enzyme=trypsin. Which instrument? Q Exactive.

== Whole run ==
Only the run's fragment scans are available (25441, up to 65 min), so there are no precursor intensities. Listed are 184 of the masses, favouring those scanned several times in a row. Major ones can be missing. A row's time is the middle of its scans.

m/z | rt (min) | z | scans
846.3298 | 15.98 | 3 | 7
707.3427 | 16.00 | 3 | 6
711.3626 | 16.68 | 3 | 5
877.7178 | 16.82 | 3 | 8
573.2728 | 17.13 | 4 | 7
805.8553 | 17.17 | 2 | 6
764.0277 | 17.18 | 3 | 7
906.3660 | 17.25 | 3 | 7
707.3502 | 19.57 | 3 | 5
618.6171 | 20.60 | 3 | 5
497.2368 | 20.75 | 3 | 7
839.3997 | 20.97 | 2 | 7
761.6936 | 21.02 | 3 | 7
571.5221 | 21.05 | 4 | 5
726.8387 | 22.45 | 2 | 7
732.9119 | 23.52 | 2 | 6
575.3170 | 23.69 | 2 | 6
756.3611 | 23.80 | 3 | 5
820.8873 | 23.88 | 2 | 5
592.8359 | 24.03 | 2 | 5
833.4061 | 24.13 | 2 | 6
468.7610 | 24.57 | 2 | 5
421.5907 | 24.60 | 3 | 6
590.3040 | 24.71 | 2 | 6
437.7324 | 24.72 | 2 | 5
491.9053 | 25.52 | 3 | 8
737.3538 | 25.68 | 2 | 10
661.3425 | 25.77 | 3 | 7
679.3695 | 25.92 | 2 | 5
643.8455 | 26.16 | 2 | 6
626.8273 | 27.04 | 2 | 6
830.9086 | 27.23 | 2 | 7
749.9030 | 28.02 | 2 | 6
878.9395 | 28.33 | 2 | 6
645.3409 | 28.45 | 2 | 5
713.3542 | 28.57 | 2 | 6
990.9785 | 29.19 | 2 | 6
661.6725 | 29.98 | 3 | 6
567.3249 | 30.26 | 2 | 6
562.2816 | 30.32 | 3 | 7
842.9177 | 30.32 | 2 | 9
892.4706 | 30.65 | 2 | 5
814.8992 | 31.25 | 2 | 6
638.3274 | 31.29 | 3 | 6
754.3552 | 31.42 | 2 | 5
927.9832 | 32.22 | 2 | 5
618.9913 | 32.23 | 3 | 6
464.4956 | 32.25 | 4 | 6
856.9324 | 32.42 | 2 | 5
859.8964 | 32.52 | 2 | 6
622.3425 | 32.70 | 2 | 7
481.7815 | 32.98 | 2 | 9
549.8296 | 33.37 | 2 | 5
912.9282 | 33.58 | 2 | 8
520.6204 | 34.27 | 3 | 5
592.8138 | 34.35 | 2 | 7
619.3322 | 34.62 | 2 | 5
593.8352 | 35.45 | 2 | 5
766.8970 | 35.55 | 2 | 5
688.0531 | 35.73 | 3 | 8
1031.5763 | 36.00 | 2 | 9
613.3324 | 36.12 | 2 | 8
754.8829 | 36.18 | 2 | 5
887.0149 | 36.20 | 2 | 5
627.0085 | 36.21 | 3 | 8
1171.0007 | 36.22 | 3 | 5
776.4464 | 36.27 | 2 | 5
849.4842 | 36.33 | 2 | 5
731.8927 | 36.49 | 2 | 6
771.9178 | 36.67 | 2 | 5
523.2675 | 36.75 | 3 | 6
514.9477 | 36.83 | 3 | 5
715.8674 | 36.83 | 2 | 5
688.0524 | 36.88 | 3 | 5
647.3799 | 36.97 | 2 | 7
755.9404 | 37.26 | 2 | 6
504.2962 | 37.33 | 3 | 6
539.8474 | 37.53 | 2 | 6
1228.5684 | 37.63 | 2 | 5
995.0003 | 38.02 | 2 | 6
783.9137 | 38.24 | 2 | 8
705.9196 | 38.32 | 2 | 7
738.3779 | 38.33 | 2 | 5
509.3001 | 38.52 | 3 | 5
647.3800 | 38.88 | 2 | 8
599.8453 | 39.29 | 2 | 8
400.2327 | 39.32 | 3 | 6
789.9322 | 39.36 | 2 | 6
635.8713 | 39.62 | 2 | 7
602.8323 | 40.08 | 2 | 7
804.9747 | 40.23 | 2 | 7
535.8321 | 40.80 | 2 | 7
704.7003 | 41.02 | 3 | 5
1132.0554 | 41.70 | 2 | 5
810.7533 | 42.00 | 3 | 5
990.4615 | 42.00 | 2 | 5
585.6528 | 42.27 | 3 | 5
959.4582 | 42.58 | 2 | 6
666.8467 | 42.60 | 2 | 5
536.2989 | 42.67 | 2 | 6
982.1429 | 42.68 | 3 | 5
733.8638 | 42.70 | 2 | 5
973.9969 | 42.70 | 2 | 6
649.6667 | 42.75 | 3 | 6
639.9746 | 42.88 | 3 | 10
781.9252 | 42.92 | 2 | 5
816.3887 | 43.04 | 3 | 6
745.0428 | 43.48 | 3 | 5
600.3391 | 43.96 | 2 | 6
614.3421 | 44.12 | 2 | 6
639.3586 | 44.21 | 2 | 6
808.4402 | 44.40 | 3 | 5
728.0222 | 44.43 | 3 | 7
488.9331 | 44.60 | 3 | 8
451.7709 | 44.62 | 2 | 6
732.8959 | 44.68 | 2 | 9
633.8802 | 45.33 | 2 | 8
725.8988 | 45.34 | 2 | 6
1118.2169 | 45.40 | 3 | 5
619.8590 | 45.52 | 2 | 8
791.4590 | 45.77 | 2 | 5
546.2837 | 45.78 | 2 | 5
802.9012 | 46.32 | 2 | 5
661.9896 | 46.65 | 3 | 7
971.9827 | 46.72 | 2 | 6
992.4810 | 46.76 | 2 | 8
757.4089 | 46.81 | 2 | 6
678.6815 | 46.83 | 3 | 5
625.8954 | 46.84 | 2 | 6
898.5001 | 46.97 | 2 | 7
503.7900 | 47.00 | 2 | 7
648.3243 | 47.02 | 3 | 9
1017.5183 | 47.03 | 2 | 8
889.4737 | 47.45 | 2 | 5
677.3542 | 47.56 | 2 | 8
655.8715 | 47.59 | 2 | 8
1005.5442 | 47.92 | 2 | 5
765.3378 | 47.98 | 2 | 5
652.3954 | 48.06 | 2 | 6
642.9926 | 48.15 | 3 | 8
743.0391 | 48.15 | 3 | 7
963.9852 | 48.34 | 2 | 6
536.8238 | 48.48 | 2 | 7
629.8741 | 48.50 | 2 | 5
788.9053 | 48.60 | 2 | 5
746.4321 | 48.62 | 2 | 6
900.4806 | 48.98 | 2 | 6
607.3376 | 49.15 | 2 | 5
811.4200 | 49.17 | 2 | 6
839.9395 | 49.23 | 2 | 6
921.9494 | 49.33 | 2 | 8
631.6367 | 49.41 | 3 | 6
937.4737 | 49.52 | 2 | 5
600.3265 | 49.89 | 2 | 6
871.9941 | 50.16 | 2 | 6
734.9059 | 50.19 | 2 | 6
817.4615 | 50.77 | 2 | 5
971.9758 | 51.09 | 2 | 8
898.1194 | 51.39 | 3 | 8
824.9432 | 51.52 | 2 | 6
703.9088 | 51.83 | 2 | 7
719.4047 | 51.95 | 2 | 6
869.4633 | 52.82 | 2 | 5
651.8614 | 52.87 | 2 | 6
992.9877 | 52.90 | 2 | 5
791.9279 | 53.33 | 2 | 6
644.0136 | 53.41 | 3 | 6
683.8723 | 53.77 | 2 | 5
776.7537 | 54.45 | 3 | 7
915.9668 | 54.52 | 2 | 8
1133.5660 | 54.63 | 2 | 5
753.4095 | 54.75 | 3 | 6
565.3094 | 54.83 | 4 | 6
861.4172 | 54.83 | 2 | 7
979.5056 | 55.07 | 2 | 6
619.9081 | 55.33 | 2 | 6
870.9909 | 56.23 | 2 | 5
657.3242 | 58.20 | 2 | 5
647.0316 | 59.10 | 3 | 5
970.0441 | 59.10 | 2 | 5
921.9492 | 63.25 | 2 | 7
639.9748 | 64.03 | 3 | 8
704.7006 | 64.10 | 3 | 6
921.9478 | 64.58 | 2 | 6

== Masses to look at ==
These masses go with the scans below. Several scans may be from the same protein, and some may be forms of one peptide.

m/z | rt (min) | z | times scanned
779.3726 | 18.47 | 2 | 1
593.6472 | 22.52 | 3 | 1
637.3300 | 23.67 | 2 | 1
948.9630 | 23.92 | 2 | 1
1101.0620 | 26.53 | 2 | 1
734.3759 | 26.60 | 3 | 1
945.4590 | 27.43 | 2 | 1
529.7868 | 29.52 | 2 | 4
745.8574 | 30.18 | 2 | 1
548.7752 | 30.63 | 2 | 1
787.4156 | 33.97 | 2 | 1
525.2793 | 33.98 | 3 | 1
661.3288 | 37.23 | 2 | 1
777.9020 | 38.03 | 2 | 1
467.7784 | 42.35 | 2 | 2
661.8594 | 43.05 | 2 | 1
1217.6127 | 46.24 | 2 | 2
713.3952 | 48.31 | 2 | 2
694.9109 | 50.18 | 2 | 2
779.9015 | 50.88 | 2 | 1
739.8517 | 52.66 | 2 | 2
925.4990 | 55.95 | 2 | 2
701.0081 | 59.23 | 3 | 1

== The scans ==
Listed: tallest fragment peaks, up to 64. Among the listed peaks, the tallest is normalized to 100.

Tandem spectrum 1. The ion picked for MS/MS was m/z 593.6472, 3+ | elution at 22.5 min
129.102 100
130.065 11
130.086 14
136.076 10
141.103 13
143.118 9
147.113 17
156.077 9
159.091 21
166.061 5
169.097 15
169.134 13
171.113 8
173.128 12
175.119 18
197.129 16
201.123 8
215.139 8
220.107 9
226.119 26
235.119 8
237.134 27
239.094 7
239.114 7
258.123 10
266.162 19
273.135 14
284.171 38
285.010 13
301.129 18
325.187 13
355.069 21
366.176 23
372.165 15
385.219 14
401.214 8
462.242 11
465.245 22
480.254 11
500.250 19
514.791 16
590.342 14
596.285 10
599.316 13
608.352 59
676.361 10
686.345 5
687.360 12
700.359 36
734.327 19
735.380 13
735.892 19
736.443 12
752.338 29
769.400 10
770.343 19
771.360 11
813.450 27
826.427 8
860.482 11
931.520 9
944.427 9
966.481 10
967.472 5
Top hit: KNWAWEEVKPQVHK, 90%
Peak assignments: 129.102 = y1-H2O | 130.086 = y1-NH3 | 147.113 = y1 | 159.091 = immonium W | 226.119 = b2-NH3 | 266.162 = y2-H2O | 284.171 = y2 | 608.352 = y5 | 686.345 = b5 | 736.443 = y6 | 944.427 = b7

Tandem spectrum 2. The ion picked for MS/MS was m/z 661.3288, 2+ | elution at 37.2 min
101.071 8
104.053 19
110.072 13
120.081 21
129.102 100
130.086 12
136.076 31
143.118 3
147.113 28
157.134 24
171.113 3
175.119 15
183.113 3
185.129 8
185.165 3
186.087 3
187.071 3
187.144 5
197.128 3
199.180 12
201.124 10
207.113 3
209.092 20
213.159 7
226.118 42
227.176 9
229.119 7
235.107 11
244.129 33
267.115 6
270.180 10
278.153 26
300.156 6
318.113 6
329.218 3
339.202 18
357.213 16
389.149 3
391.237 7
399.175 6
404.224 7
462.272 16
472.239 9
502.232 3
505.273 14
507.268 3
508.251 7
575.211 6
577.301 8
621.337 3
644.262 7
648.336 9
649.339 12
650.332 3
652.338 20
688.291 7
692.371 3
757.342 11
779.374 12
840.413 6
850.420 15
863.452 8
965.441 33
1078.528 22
Top hit: DKLDAMADALMK, 99%
Peak assignments: 104.053 = immonium M | 129.102 = y1-H2O | 130.086 = y1-NH3 | 147.113 = y1 | 157.134 = internal AL-CO | 185.129 = internal AL | 187.071 = internal DA | 201.124 = internal LD-CO | 226.118 = b2-H2O | 229.119 = internal LD | 244.129 = b2 | 278.153 = y2 | 300.156 = internal LDA | 318.113 = internal DAM | 329.218 = a3 | 339.202 = b3-H2O | 357.213 = b3 | 389.149 = internal DAMA | 391.237 = y3 | 462.272 = y4 | 472.239 = b4 | 577.301 = y5 | 648.336 = y6 | 779.374 = y7 | 850.420 = y8 | 965.441 = y9 | 1078.528 = y10

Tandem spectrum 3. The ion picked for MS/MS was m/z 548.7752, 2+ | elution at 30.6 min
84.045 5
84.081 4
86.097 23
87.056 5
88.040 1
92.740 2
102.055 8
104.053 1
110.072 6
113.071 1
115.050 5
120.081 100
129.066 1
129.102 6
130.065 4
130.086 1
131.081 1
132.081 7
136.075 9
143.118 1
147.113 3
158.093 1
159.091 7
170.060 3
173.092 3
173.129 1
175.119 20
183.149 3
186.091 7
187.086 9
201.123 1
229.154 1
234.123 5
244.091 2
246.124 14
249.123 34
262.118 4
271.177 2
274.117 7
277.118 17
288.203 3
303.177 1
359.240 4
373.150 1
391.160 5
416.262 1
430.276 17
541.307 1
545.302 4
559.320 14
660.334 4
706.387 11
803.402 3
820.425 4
Top hit: FENFEAAIR, 99%
Peak assignments: 84.045 = immonium E-H2O | 86.097 = immonium L/I | 87.056 = immonium N | 102.055 = immonium E | 120.081 = immonium F | 158.093 = y1-NH3 | 175.119 = y1 | 234.123 = internal NF-CO | 244.091 = internal EN | 249.123 = a2 | 262.118 = internal NF | 271.177 = y2-NH3 | 277.118 = b2 | 288.203 = y2 | 359.240 = y3 | 373.150 = b3-H2O | 391.160 = b3 | 430.276 = y4 | 541.307 = y5-H2O | 559.320 = y5 | 706.387 = y6 | 803.402 = y7-NH3 | 820.425 = y7

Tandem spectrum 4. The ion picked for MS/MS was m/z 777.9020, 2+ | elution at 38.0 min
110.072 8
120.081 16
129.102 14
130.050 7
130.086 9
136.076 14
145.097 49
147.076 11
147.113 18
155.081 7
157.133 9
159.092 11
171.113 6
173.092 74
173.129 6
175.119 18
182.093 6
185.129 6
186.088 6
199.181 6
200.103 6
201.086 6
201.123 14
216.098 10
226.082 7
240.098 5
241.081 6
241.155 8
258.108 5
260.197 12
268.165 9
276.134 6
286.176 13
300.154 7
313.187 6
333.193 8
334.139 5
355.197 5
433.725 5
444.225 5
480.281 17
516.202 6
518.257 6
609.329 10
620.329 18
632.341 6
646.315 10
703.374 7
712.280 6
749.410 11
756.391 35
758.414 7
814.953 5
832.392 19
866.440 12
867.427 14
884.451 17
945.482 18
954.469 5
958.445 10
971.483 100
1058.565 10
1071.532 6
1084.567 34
Top hit: no confident match

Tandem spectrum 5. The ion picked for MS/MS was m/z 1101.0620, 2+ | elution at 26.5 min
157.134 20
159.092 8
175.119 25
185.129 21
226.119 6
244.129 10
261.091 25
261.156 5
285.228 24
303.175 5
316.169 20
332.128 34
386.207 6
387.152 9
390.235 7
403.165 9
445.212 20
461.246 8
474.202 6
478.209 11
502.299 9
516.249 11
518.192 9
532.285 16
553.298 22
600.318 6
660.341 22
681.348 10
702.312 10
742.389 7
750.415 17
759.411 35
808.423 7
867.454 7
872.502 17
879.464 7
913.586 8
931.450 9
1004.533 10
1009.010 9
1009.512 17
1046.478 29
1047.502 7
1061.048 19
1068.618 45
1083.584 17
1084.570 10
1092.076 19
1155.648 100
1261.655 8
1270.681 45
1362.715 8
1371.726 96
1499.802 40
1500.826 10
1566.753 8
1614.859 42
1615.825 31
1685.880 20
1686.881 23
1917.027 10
Top hit: AIMEAADKTDSPVIVQASAGAR, 99%
Peak assignments: 157.134 = a2 | 175.119 = y1 | 185.129 = b2 | 244.129 = internal DK | 261.091 = internal ME | 303.175 = y3 | 316.169 = b3 | 332.128 = internal MEA | 386.207 = internal AADK | 387.152 = internal EAAD | 403.165 = internal MEAA | 445.212 = b4 | 461.246 = y5 | 516.249 = b5 | 532.285 = y6 | 660.341 = y7 | 702.312 = b7 | 742.389 = y8-NH3 | 750.415 = y15^2 | 759.411 = y8 | 872.502 = y9 | 931.450 = b9 | 1009.010 = y20^2 | 1009.512 = y20^2 isotope | 1046.478 = b10 | 1068.618 = y11 | 1155.648 = y12 | 1270.681 = y13 | 1371.726 = y14 | 1499.802 = y15 | 1614.859 = y16 | 1685.880 = y17 | 1686.881 = y17 isotope

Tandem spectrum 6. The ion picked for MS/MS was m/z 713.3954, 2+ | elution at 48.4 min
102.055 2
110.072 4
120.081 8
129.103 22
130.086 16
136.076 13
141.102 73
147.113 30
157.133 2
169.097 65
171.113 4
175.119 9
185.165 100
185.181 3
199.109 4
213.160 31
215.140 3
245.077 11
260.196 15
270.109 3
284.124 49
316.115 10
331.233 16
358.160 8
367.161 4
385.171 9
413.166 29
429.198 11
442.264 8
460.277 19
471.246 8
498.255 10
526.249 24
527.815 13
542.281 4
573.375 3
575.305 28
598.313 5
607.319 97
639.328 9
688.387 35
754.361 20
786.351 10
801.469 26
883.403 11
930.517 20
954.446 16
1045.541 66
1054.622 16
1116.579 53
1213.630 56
Top hit: IVPADELVEEALK, 99%
Peak assignments: 102.055 = immonium E | 129.103 = y1-H2O | 130.086 = y1-NH3 | 141.102 = internal PA-CO | 147.113 = y1 | 169.097 = internal PA | 185.165 = a2 | 213.160 = b2 | 245.077 = internal DE | 260.196 = y2 | 284.124 = internal PAD | 316.115 = internal ADE | 331.233 = y3 | 358.160 = internal DEL | 413.166 = internal PADE | 429.198 = internal ADEL | 442.264 = y4-H2O | 460.277 = y4 | 471.246 = internal ELVE | 526.249 = internal PADEL | 598.313 = y11-H2O^2 | 607.319 = y11^2 | 688.387 = y6 | 801.469 = y7 | 930.517 = y8 | 1045.541 = y9 | 1116.579 = y10 | 1213.630 = y11

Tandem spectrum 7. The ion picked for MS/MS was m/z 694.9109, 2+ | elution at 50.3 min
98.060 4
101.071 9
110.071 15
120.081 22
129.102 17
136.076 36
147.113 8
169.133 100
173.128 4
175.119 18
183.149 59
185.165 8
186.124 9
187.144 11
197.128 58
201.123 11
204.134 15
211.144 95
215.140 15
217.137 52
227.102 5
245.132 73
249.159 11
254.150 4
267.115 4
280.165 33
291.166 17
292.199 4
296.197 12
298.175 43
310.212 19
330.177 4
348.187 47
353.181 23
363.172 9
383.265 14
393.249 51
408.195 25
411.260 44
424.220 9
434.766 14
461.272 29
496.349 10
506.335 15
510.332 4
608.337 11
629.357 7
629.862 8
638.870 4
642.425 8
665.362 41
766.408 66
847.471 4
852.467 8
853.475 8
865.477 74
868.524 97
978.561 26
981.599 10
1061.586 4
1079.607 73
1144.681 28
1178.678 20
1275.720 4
Top hit: LPVTIVTGFLGSGK, 99%
Peak assignments: 120.081 = immonium F | 129.102 = y1-H2O | 147.113 = y1 | 169.133 = internal PV-CO | 173.128 = internal VT-CO | 183.149 = a2 | 186.124 = y2-H2O | 187.144 = internal TI-CO | 197.128 = internal PV | 201.123 = internal VT | 204.134 = y2 | 211.144 = b2 | 215.140 = internal TI | 280.165 = internal PVT-H2O | 291.166 = y3 | 292.199 = b3-H2O | 298.175 = internal PVT | 310.212 = b3 | 330.177 = y4-H2O | 348.187 = y4 | 383.265 = a4 | 393.249 = b4-H2O | 411.260 = b4 | 461.272 = y5 | 506.335 = b5-H2O | 510.332 = internal PVTIV | 608.337 = y6 | 629.357 = y13-H2O^2 | 629.862 = y13-H2O^2 isotope | 665.362 = y7 | 766.408 = y8 | 847.471 = y9-H2O | 865.477 = y9 | 978.561 = y10 | 1079.607 = y11 | 1178.678 = y12 | 1275.720 = y13

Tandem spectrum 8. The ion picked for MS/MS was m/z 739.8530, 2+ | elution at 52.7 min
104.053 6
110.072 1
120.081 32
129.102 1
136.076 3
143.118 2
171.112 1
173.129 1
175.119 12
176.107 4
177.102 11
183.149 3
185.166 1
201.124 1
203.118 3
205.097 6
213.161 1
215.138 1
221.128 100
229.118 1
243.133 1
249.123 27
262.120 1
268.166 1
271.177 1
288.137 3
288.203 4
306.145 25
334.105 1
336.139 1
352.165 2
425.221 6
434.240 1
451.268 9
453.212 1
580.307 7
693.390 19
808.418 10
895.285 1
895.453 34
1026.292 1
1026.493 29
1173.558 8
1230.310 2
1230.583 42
Top hit: TFGFMSDIEYLR, 99%
Peak assignments: 104.053 = immonium M | 120.081 = immonium F | 136.076 = immonium Y | 175.119 = y1 | 177.102 = internal FG-CO | 201.124 = internal DI-CO | 205.097 = internal FG | 215.138 = internal IE-CO | 221.128 = a2 | 229.118 = internal DI | 243.133 = internal IE | 249.123 = b2 | 271.177 = y2-NH3 | 288.137 = b3-H2O | 288.203 = y2 | 306.145 = b3 | 334.105 = internal MSD | 336.139 = internal GFM | 352.165 = internal FGF | 425.221 = a4 | 434.240 = y3-NH3 | 451.268 = y3 | 453.212 = b4 | 580.307 = y4 | 693.390 = y5 | 808.418 = y6 | 895.453 = y7 | 1026.493 = y8 | 1173.558 = y9 | 1230.583 = y10

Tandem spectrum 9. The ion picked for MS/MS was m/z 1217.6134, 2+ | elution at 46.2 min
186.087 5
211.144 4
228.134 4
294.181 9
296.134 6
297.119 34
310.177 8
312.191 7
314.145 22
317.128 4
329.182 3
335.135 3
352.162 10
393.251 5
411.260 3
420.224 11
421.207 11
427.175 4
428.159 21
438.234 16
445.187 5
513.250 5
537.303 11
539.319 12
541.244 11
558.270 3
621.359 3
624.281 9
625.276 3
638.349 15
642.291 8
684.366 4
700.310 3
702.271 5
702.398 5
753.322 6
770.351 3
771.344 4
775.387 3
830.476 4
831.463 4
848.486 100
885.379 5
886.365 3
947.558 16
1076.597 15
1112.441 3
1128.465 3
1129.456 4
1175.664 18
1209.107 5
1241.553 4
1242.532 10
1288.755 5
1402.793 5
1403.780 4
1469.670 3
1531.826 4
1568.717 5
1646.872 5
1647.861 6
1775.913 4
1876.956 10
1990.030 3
Top hit: QGQMLTEDENIVEVPLTVQYK, 99%
Peak assignments: 186.087 = b2 | 211.144 = internal PL | 228.134 = internal NI | 294.181 = internal PLT-H2O | 296.134 = b3-H2O | 297.119 = b3-NH3 | 310.177 = y2 | 312.191 = internal PLT | 314.145 = b3 | 317.128 = internal GQM | 329.182 = internal TVQ | 411.260 = internal VPLT | 420.224 = y3-H2O | 421.207 = y3-NH3 | 427.175 = b4-H2O | 428.159 = b4-NH3 | 438.234 = y3 | 445.187 = b4 | 537.303 = y4 | 539.319 = internal PLTVQ | 541.244 = b5-NH3 | 558.270 = b5 | 638.349 = y5 | 642.291 = b6-NH3 | 770.351 = b7-H2O | 830.476 = y7-H2O | 831.463 = y7-NH3 | 848.486 = y7 | 885.379 = b8-H2O | 886.365 = b8-NH3 | 947.558 = y8 | 1076.597 = y9 | 1128.465 = b10-H2O | 1129.456 = b10-NH3 | 1175.664 = y10 | 1209.107 = prec-NH3^2 | 1241.553 = b11-H2O | 1242.532 = b11-NH3 | 1288.755 = y11 | 1402.793 = y12 | 1469.670 = b13-H2O | 1531.826 = y13 | 1568.717 = b14-H2O | 1646.872 = y14 | 1775.913 = y15 | 1876.956 = y16 | 1990.030 = y17

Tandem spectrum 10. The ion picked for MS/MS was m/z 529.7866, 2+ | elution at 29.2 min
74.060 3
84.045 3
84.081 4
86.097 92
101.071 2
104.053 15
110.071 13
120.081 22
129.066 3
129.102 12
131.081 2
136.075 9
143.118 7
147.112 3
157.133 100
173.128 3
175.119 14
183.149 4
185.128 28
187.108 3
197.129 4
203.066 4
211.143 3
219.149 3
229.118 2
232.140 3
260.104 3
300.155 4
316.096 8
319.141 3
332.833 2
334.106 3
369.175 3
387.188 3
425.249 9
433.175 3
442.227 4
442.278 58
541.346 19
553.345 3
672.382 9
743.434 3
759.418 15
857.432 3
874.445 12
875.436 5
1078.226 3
Top hit: AIDSMVPIGR, 99%
Peak assignments: 86.097 = immonium L/I | 104.053 = immonium M | 157.133 = a2 | 175.119 = y1 | 183.149 = internal PI-CO | 185.128 = b2 | 197.129 = internal VP | 203.066 = internal DS | 211.143 = internal PI | 229.118 = internal ID | 232.140 = y2 | 300.155 = b3 | 316.096 = internal DSM-H2O | 334.106 = internal DSM | 369.175 = b4-H2O | 387.188 = b4 | 425.249 = y4-NH3 | 433.175 = internal DSMV | 442.278 = y4 | 541.346 = y5 | 672.382 = y6 | 759.418 = y7 | 874.445 = y8

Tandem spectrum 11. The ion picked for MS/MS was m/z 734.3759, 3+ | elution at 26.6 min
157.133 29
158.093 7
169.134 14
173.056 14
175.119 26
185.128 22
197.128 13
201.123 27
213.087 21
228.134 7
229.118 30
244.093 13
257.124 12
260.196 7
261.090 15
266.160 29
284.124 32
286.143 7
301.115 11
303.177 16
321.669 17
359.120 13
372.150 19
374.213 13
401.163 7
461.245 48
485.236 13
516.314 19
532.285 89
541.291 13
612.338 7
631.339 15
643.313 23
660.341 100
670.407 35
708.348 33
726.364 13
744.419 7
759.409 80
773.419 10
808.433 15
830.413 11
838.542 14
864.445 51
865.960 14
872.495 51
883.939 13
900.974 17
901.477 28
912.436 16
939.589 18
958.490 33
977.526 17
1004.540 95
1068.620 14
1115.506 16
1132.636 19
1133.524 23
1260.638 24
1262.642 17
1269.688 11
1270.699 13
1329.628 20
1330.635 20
The same neutral mass as scan 5, at another charge and at about the same time. Recurring here: scan 5's y3, y5, y6, y7, y8, y9, y11 and y13.
Top hit: AIMEAADKTDSPVIVQASAGAR, 99%
Peak assignments: 157.133 = a2 | 158.093 = y1-NH3 | 169.134 = internal PV-CO | 175.119 = y1 | 185.128 = b2 | 197.128 = internal PV | 228.134 = internal VQ | 261.090 = internal ME | 303.177 = y3 | 321.669 = y7-H2O^2 | 374.213 = y4 | 401.163 = internal TDSP | 461.245 = y5 | 532.285 = y6 | 643.313 = y7-NH3 | 660.341 = y7 | 759.409 = y8 | 830.413 = b8 | 872.495 = y9 | 1068.620 = y11 | 1115.506 = b11-H2O | 1133.524 = b11 | 1270.699 = y13 | 1329.628 = b13 | 1330.635 = b13 isotope

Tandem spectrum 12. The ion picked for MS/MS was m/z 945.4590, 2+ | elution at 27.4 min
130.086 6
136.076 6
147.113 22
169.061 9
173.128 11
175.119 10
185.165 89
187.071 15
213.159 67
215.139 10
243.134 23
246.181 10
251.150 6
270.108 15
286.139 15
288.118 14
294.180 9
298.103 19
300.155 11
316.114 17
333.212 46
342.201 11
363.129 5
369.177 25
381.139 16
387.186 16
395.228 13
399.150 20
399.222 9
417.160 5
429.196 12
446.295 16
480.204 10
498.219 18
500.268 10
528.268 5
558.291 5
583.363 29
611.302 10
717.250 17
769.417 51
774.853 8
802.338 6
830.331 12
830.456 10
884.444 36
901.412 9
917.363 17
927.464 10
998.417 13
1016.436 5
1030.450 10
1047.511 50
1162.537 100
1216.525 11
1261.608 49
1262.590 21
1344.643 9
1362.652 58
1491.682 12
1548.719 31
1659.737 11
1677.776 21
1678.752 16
Top hit: VLEGETVDYDGEHISVK, 99%
Peak assignments: 130.086 = y1-NH3 | 136.076 = immonium Y | 147.113 = y1 | 169.061 = internal EG-H2O | 185.165 = a2 | 187.071 = internal EG | 213.159 = b2 | 215.139 = internal LE-CO | 243.134 = internal LE | 246.181 = y2 | 251.150 = internal HI | 270.108 = internal GET-H2O | 288.118 = internal GET | 298.103 = internal EGE-H2O | 300.155 = internal LEG | 316.114 = internal EGE | 333.212 = y3 | 342.201 = b3 | 387.186 = internal GETV | 399.222 = b4 | 417.160 = internal EGET | 429.196 = internal LEGE | 446.295 = y4 | 500.268 = a5 | 528.268 = b5 | 583.363 = y5 | 611.302 = b6-H2O | 769.417 = y7 | 774.853 = y14^2 | 884.444 = y8 | 1047.511 = y9 | 1162.537 = y10 | 1261.608 = y11 | 1344.643 = y12-H2O | 1362.652 = y12 | 1491.682 = y13 | 1548.719 = y14 | 1659.737 = y15-H2O | 1677.776 = y15

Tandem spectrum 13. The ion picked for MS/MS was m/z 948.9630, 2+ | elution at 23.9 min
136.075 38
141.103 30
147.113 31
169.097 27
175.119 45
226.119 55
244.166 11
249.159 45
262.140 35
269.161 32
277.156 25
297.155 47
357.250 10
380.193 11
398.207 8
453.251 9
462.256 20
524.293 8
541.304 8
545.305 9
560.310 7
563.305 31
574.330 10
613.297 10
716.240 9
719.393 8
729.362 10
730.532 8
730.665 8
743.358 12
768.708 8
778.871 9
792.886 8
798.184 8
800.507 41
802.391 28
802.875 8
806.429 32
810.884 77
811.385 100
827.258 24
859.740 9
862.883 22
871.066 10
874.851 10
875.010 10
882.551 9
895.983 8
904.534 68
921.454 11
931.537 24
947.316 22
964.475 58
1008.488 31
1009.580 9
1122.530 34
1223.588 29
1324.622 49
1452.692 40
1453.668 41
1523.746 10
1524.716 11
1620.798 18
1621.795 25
Top hit: LYPAGATTNSDSGVTSIDK, 99%
Peak assignments: 136.075 = immonium Y | 147.113 = y1 | 226.119 = internal PAG | 249.159 = a2 | 262.140 = y2 | 277.156 = b2 | 297.155 = internal PAGA | 398.207 = internal PAGAT | 462.256 = y4 | 563.305 = y5 | 719.393 = y7 | 806.429 = y8 | 810.884 = y17^2 | 811.385 = y17^2 isotope | 921.454 = y9 | 1008.488 = y10 | 1122.530 = y11 | 1223.588 = y12 | 1324.622 = y13 | 1452.692 = y15

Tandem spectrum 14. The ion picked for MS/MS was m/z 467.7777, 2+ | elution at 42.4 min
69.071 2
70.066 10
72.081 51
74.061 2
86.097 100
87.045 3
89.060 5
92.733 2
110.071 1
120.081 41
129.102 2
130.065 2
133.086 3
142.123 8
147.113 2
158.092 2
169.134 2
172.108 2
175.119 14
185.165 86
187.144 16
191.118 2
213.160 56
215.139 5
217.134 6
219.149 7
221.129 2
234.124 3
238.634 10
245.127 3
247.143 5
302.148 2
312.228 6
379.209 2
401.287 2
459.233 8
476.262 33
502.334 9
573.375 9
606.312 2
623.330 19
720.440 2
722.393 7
Top hit: VIVFPFGR, 60% / VLVFPFGR, 35%
The sequence fits with Ile and with Leu.
Peak assignments, taking the likeliest candidate: 70.066 = immonium P | 72.081 = immonium V | 86.097 = immonium L/I | 120.081 = immonium F | 158.092 = y1-NH3 | 175.119 = y1 | 185.165 = a2 | 213.160 = b2 | 217.134 = internal FP-CO | 219.149 = internal VF-CO | 238.634 = y4^2 | 245.127 = internal FP | 247.143 = internal VF | 302.148 = internal PFG | 312.228 = b3 | 379.209 = y3 | 459.233 = y4-NH3 | 476.262 = y4 | 623.330 = y5 | 722.393 = y6

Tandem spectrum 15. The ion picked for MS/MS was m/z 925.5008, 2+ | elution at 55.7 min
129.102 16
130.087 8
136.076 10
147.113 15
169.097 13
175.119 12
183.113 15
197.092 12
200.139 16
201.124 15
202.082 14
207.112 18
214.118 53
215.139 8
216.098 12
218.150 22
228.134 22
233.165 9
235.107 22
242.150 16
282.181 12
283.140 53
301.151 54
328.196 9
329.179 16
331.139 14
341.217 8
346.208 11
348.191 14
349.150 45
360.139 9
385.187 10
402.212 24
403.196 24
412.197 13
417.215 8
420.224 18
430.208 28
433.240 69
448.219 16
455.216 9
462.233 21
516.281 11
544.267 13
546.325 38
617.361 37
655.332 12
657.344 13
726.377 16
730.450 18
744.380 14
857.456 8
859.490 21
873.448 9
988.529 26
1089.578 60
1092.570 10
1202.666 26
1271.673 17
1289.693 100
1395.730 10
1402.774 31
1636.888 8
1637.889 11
Top hit: VNSFISLTEELALSQAK, 99%
Peak assignments: 129.102 = y1-H2O | 130.087 = y1-NH3 | 147.113 = y1 | 197.092 = b2-NH3 | 200.139 = y2-H2O | 201.124 = y2-NH3 | 202.082 = internal NS | 207.112 = internal SF-CO | 214.118 = b2 | 215.139 = internal LT | 216.098 = internal SQ | 218.150 = y2 | 235.107 = internal SF | 283.140 = b3-H2O | 301.151 = b3 | 328.196 = y3-H2O | 329.179 = y3-NH3 | 331.139 = internal NSF-H2O | 346.208 = y3 | 348.191 = internal SFI | 349.150 = internal NSF | 360.139 = internal TEE | 420.224 = a4 | 430.208 = b4-H2O | 433.240 = y4 | 448.219 = b4 | 462.233 = internal NSFI | 546.325 = y5 | 617.361 = y6 | 730.450 = y7 | 859.490 = y8 | 988.529 = y9 | 1089.578 = y10 | 1202.666 = y11 | 1271.673 = y12-H2O | 1289.693 = y12 | 1402.774 = y13 | 1636.888 = y15 | 1637.889 = y15 isotope

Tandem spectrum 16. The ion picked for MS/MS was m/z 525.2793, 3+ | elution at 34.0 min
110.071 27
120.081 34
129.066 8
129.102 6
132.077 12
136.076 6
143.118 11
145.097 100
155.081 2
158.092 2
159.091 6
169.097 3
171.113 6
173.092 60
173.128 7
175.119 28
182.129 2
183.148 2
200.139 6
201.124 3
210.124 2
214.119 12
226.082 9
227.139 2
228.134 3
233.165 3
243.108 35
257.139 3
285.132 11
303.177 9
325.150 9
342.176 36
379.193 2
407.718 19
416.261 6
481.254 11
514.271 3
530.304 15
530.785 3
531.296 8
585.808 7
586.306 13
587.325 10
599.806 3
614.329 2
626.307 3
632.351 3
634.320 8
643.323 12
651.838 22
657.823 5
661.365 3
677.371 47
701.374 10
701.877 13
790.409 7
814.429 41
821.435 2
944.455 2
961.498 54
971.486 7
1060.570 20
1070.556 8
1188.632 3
Top hit: TAVNQVFHFNIQR, 99%
Peak assignments: 110.071 = immonium H | 120.081 = immonium F | 143.118 = internal AV-CO | 145.097 = a2 | 155.081 = b2-H2O | 158.092 = y1-NH3 | 171.113 = internal AV | 173.092 = b2 | 175.119 = y1 | 200.139 = internal QV-CO | 214.119 = internal VN | 228.134 = internal QV | 243.108 = internal NQ | 257.139 = y4-NH3^2 | 285.132 = internal FH | 303.177 = y2 | 342.176 = internal VNQ | 407.718 = y6^2 | 416.261 = y3 | 481.254 = y7^2 | 530.304 = y4 | 530.785 = y8^2 | 586.306 = y9-NH3^2 | 643.323 = y10-NH3^2 | 651.838 = y10^2 | 677.371 = y5 | 701.374 = y11^2 | 701.877 = y11^2 isotope | 814.429 = y6 | 961.498 = y7 | 1060.570 = y8 | 1188.632 = y9

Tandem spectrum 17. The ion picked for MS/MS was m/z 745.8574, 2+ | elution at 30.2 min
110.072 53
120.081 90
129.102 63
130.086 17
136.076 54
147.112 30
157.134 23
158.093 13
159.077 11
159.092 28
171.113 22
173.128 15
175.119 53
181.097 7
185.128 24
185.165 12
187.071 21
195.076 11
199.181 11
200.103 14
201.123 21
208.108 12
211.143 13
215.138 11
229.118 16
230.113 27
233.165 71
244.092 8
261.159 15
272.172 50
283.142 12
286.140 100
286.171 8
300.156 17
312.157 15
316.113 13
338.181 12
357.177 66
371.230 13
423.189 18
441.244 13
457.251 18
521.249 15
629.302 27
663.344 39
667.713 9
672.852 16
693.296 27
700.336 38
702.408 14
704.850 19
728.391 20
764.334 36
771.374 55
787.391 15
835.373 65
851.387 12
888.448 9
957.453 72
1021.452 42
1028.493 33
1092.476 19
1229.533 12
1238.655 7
Top hit: unknown

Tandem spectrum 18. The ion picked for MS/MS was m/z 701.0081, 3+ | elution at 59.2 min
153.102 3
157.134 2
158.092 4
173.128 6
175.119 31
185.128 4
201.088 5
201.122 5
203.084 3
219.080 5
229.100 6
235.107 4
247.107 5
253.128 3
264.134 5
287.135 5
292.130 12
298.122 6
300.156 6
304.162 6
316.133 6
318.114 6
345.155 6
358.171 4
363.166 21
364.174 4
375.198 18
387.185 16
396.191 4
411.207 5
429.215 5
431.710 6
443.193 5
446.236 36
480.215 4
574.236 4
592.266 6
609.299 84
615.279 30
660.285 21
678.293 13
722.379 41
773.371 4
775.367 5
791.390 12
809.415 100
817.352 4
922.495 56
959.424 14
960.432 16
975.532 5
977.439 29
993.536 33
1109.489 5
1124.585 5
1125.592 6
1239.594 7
Top hit: QYAPMSIADMALSLYAAER, 99%
Peak assignments: 157.134 = internal IA-CO | 158.092 = y1-NH3 | 173.128 = internal SI-CO | 175.119 = y1 | 185.128 = internal IA | 201.088 = internal AE | 201.122 = internal SI | 203.084 = internal MA | 219.080 = internal MS | 229.100 = internal PM | 235.107 = internal YA | 264.134 = a2 | 287.135 = y2-NH3 | 292.130 = b2 | 298.122 = internal PMS-H2O | 300.156 = internal IAD | 304.162 = y2 | 316.133 = internal PMS | 318.114 = internal ADM | 345.155 = b3-H2O | 358.171 = y3-NH3 | 363.166 = b3 | 375.198 = y3 | 387.185 = internal SIAD | 429.215 = internal PMSI | 443.193 = b4-NH3 | 446.236 = y4 | 574.236 = b5-NH3 | 609.299 = y5 | 615.279 = internal PMSIAD | 660.285 = b6-H2O | 678.293 = b6 | 722.379 = y6 | 773.371 = b7-H2O | 809.415 = y7 | 922.495 = y8 | 959.424 = b9-H2O | 960.432 = b9-H2O isotope | 975.532 = y9-H2O | 977.439 = b9 | 993.536 = y9 | 1124.585 = y10 | 1125.592 = y10 isotope | 1239.594 = y11

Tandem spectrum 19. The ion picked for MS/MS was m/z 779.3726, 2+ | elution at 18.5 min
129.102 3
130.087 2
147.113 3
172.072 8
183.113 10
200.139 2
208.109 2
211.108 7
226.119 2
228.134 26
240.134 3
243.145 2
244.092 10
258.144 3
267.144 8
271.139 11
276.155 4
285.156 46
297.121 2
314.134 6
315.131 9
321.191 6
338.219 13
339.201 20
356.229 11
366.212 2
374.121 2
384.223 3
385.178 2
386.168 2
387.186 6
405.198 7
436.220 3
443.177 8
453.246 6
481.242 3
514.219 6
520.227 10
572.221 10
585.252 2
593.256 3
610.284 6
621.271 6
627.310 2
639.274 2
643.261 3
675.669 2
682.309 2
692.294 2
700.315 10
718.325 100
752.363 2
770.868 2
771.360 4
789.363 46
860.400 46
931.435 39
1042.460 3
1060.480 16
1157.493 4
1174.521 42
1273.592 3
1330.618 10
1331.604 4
Top hit: LNGVNEAAAPTDEEK, 99%
Peak assignments: 129.102 = y1-H2O | 130.087 = y1-NH3 | 147.113 = y1 | 172.072 = internal NG | 200.139 = a2 | 211.108 = b2-NH3 | 228.134 = b2 | 240.134 = internal AAP | 244.092 = internal NE | 258.144 = y2-H2O | 267.144 = b3-H2O | 271.139 = internal NGV | 276.155 = y2 | 285.156 = b3 | 297.121 = internal NEA-H2O | 314.134 = internal PTD | 315.131 = internal NEA | 356.229 = a4 | 366.212 = b4-H2O | 374.121 = internal DEE | 384.223 = b4 | 386.168 = internal NEAA | 387.186 = y3-H2O | 405.198 = y3 | 443.177 = internal PTDE | 481.242 = b5-NH3 | 520.227 = y4 | 572.221 = internal PTDEE | 610.284 = b6-NH3 | 621.271 = y5 | 627.310 = b6 | 700.315 = y6-H2O | 718.325 = y6 | 752.363 = b8-NH3 | 789.363 = y7 | 860.400 = y8 | 931.435 = y9 | 1042.460 = y10-H2O | 1060.480 = y10 | 1157.493 = y11-NH3 | 1174.521 = y11 | 1273.592 = y12 | 1330.618 = y13

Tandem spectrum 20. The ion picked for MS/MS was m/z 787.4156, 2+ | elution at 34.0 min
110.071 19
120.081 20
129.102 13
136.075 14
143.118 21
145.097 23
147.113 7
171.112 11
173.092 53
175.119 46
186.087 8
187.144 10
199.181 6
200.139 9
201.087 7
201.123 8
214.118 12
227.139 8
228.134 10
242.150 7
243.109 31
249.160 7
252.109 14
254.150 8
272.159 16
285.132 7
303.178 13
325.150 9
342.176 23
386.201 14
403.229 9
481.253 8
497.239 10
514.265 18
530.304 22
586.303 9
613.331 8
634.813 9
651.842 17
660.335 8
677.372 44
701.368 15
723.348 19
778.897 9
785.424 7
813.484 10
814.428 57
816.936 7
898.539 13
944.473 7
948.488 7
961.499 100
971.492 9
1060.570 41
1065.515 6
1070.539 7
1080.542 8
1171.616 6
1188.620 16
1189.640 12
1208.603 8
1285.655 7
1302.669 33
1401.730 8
Same neutral mass as scan 16, in a different charge state and at about the same time. Shared peaks include scan 16's y5, y6, y7, y7^2, y8, y9, y10^2 and y11^2.
Top hit: TAVNQVFHFNIQR, 99%
Peak assignments: 110.071 = immonium H | 120.081 = immonium F | 143.118 = internal AV-CO | 145.097 = a2 | 171.112 = internal AV | 173.092 = b2 | 175.119 = y1 | 200.139 = internal QV-CO | 214.118 = internal VN | 228.134 = internal QV | 242.150 = internal IQ | 243.109 = internal NQ | 254.150 = b3-H2O | 272.159 = b3 | 285.132 = internal FH | 303.178 = y2 | 342.176 = internal VNQ | 386.201 = b4 | 481.253 = y7^2 | 497.239 = b5-NH3 | 514.265 = b5 | 530.304 = y4 | 586.303 = y9-NH3^2 | 613.331 = b6 | 651.842 = y10^2 | 660.335 = y5-NH3 | 677.372 = y5 | 701.368 = y11^2 | 778.897 = prec-NH3^2 | 814.428 = y6 | 944.473 = y7-NH3 | 961.499 = y7 | 1060.570 = y8 | 1171.616 = y9-NH3 | 1188.620 = y9 | 1285.655 = y10-NH3 | 1302.669 = y10 | 1401.730 = y11

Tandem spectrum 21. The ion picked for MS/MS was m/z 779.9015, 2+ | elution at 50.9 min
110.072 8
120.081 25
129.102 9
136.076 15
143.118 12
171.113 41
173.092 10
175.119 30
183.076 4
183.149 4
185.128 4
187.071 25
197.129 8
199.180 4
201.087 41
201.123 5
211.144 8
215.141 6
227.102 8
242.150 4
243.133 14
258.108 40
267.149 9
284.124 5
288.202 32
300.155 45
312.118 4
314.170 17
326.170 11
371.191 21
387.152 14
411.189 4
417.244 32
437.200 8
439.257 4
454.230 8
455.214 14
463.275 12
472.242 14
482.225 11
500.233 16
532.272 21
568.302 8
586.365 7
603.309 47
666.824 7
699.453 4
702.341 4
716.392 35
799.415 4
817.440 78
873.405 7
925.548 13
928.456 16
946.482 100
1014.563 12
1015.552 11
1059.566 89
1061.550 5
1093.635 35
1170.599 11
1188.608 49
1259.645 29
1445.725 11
Top hit: LGEAELETLADELR, 99%
Peak assignments: 143.118 = a2 | 171.113 = b2 | 173.092 = internal EA-CO | 175.119 = y1 | 183.076 = internal EA-H2O | 185.128 = internal LA | 187.071 = internal GE | 197.129 = internal TL-H2O | 201.087 = internal EA | 215.141 = internal TL | 243.133 = internal EL | 258.108 = internal GEA | 288.202 = y2 | 300.155 = b3 | 314.170 = internal AEL | 371.191 = b4 | 387.152 = internal GEAE | 417.244 = y3 | 472.242 = a5 | 482.225 = b5-H2O | 500.233 = b5 | 532.272 = y4 | 603.309 = y5 | 716.392 = y6 | 817.440 = y7 | 946.482 = y8 | 1059.566 = y9 | 1170.599 = y10-H2O | 1188.608 = y10 | 1259.645 = y11

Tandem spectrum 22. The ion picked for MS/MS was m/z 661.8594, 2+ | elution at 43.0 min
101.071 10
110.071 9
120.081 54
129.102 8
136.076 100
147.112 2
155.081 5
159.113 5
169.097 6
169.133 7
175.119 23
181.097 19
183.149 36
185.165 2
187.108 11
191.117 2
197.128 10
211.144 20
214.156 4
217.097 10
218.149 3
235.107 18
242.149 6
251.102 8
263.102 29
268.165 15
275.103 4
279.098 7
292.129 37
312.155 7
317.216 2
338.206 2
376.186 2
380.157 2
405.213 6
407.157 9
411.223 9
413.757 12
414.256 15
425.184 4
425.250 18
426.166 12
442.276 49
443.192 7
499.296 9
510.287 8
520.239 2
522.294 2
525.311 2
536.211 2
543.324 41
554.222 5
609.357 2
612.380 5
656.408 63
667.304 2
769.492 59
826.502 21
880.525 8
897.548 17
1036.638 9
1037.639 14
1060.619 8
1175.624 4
Top hit: FDYQLLTPGLR, 99%
Peak assignments: 101.071 = immonium Q | 120.081 = immonium F | 136.076 = immonium Y | 155.081 = internal PG | 175.119 = y1 | 214.156 = internal QL-CO | 235.107 = a2 | 242.149 = internal QL | 251.102 = internal DY-CO | 263.102 = b2 | 268.165 = internal PGL | 279.098 = internal DY | 292.129 = internal YQ | 405.213 = internal YQL | 407.157 = internal DYQ | 425.250 = y4-NH3 | 426.166 = b3 | 442.276 = y4 | 520.239 = internal DYQL | 522.294 = y9-NH3^2 | 525.311 = y5-H2O | 536.211 = b4-H2O | 543.324 = y5 | 554.222 = b4 | 656.408 = y6 | 667.304 = b5 | 769.492 = y7 | 880.525 = y8-NH3 | 897.548 = y8 | 1060.619 = y9

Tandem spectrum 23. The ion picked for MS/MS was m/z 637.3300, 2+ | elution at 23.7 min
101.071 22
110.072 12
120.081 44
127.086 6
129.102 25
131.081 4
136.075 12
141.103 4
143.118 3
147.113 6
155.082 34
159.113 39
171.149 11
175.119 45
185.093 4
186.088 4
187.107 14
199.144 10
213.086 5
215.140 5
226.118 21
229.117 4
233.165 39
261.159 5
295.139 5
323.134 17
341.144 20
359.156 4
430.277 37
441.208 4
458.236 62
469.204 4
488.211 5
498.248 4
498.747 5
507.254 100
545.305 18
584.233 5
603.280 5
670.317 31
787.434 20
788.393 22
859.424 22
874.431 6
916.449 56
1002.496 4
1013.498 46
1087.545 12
Top hit: FIPGANEDGVVR, 99%
Peak assignments: 120.081 = immonium F | 127.086 = internal PG-CO | 155.082 = internal PG | 171.149 = internal VV-CO | 175.119 = y1 | 186.088 = internal AN | 199.144 = internal VV | 226.118 = internal PGA | 233.165 = a2 | 261.159 = b2 | 430.277 = y4 | 469.204 = internal PGANE | 498.248 = y10-H2O^2 | 498.747 = y10-H2O^2 isotope | 507.254 = y10^2 | 545.305 = y5 | 584.233 = internal PGANED | 788.393 = y7 | 859.424 = y8 | 916.449 = y9 | 1013.498 = y10

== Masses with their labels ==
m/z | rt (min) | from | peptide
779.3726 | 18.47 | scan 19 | LNGVNEAAAPTDEEK
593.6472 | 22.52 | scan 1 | KNWAWEEVKPQVHK
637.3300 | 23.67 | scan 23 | FIPGANEDGVVR
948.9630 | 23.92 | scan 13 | LYPAGATTNSDSGVTSIDK
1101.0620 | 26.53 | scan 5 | AIMEAADKTDSPVIVQASAGAR
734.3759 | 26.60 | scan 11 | AIMEAADKTDSPVIVQASAGAR
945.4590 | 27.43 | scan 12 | VLEGETVDYDGEHISVK
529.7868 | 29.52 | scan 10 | AIDSMVPIGR
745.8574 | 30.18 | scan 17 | unknown
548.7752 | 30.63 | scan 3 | FENFEAAIR
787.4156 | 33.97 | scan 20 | TAVNQVFHFNIQR
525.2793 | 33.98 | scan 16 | TAVNQVFHFNIQR
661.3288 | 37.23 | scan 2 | DKLDAMADALMK
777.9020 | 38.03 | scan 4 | unknown
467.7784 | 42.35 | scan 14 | VIVFPFGR (I or L uncertain)
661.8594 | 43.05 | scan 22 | FDYQLLTPGLR
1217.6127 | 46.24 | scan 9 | QGQMLTEDENIVEVPLTVQYK
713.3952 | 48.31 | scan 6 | IVPADELVEEALK
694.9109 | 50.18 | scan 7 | LPVTIVTGFLGSGK
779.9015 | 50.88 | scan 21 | LGEAELETLADELR
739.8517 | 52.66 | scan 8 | TFGFMSDIEYLR
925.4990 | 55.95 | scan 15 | VNSFISLTEELALSQAK
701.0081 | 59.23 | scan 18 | QYAPMSIADMALSLYAAER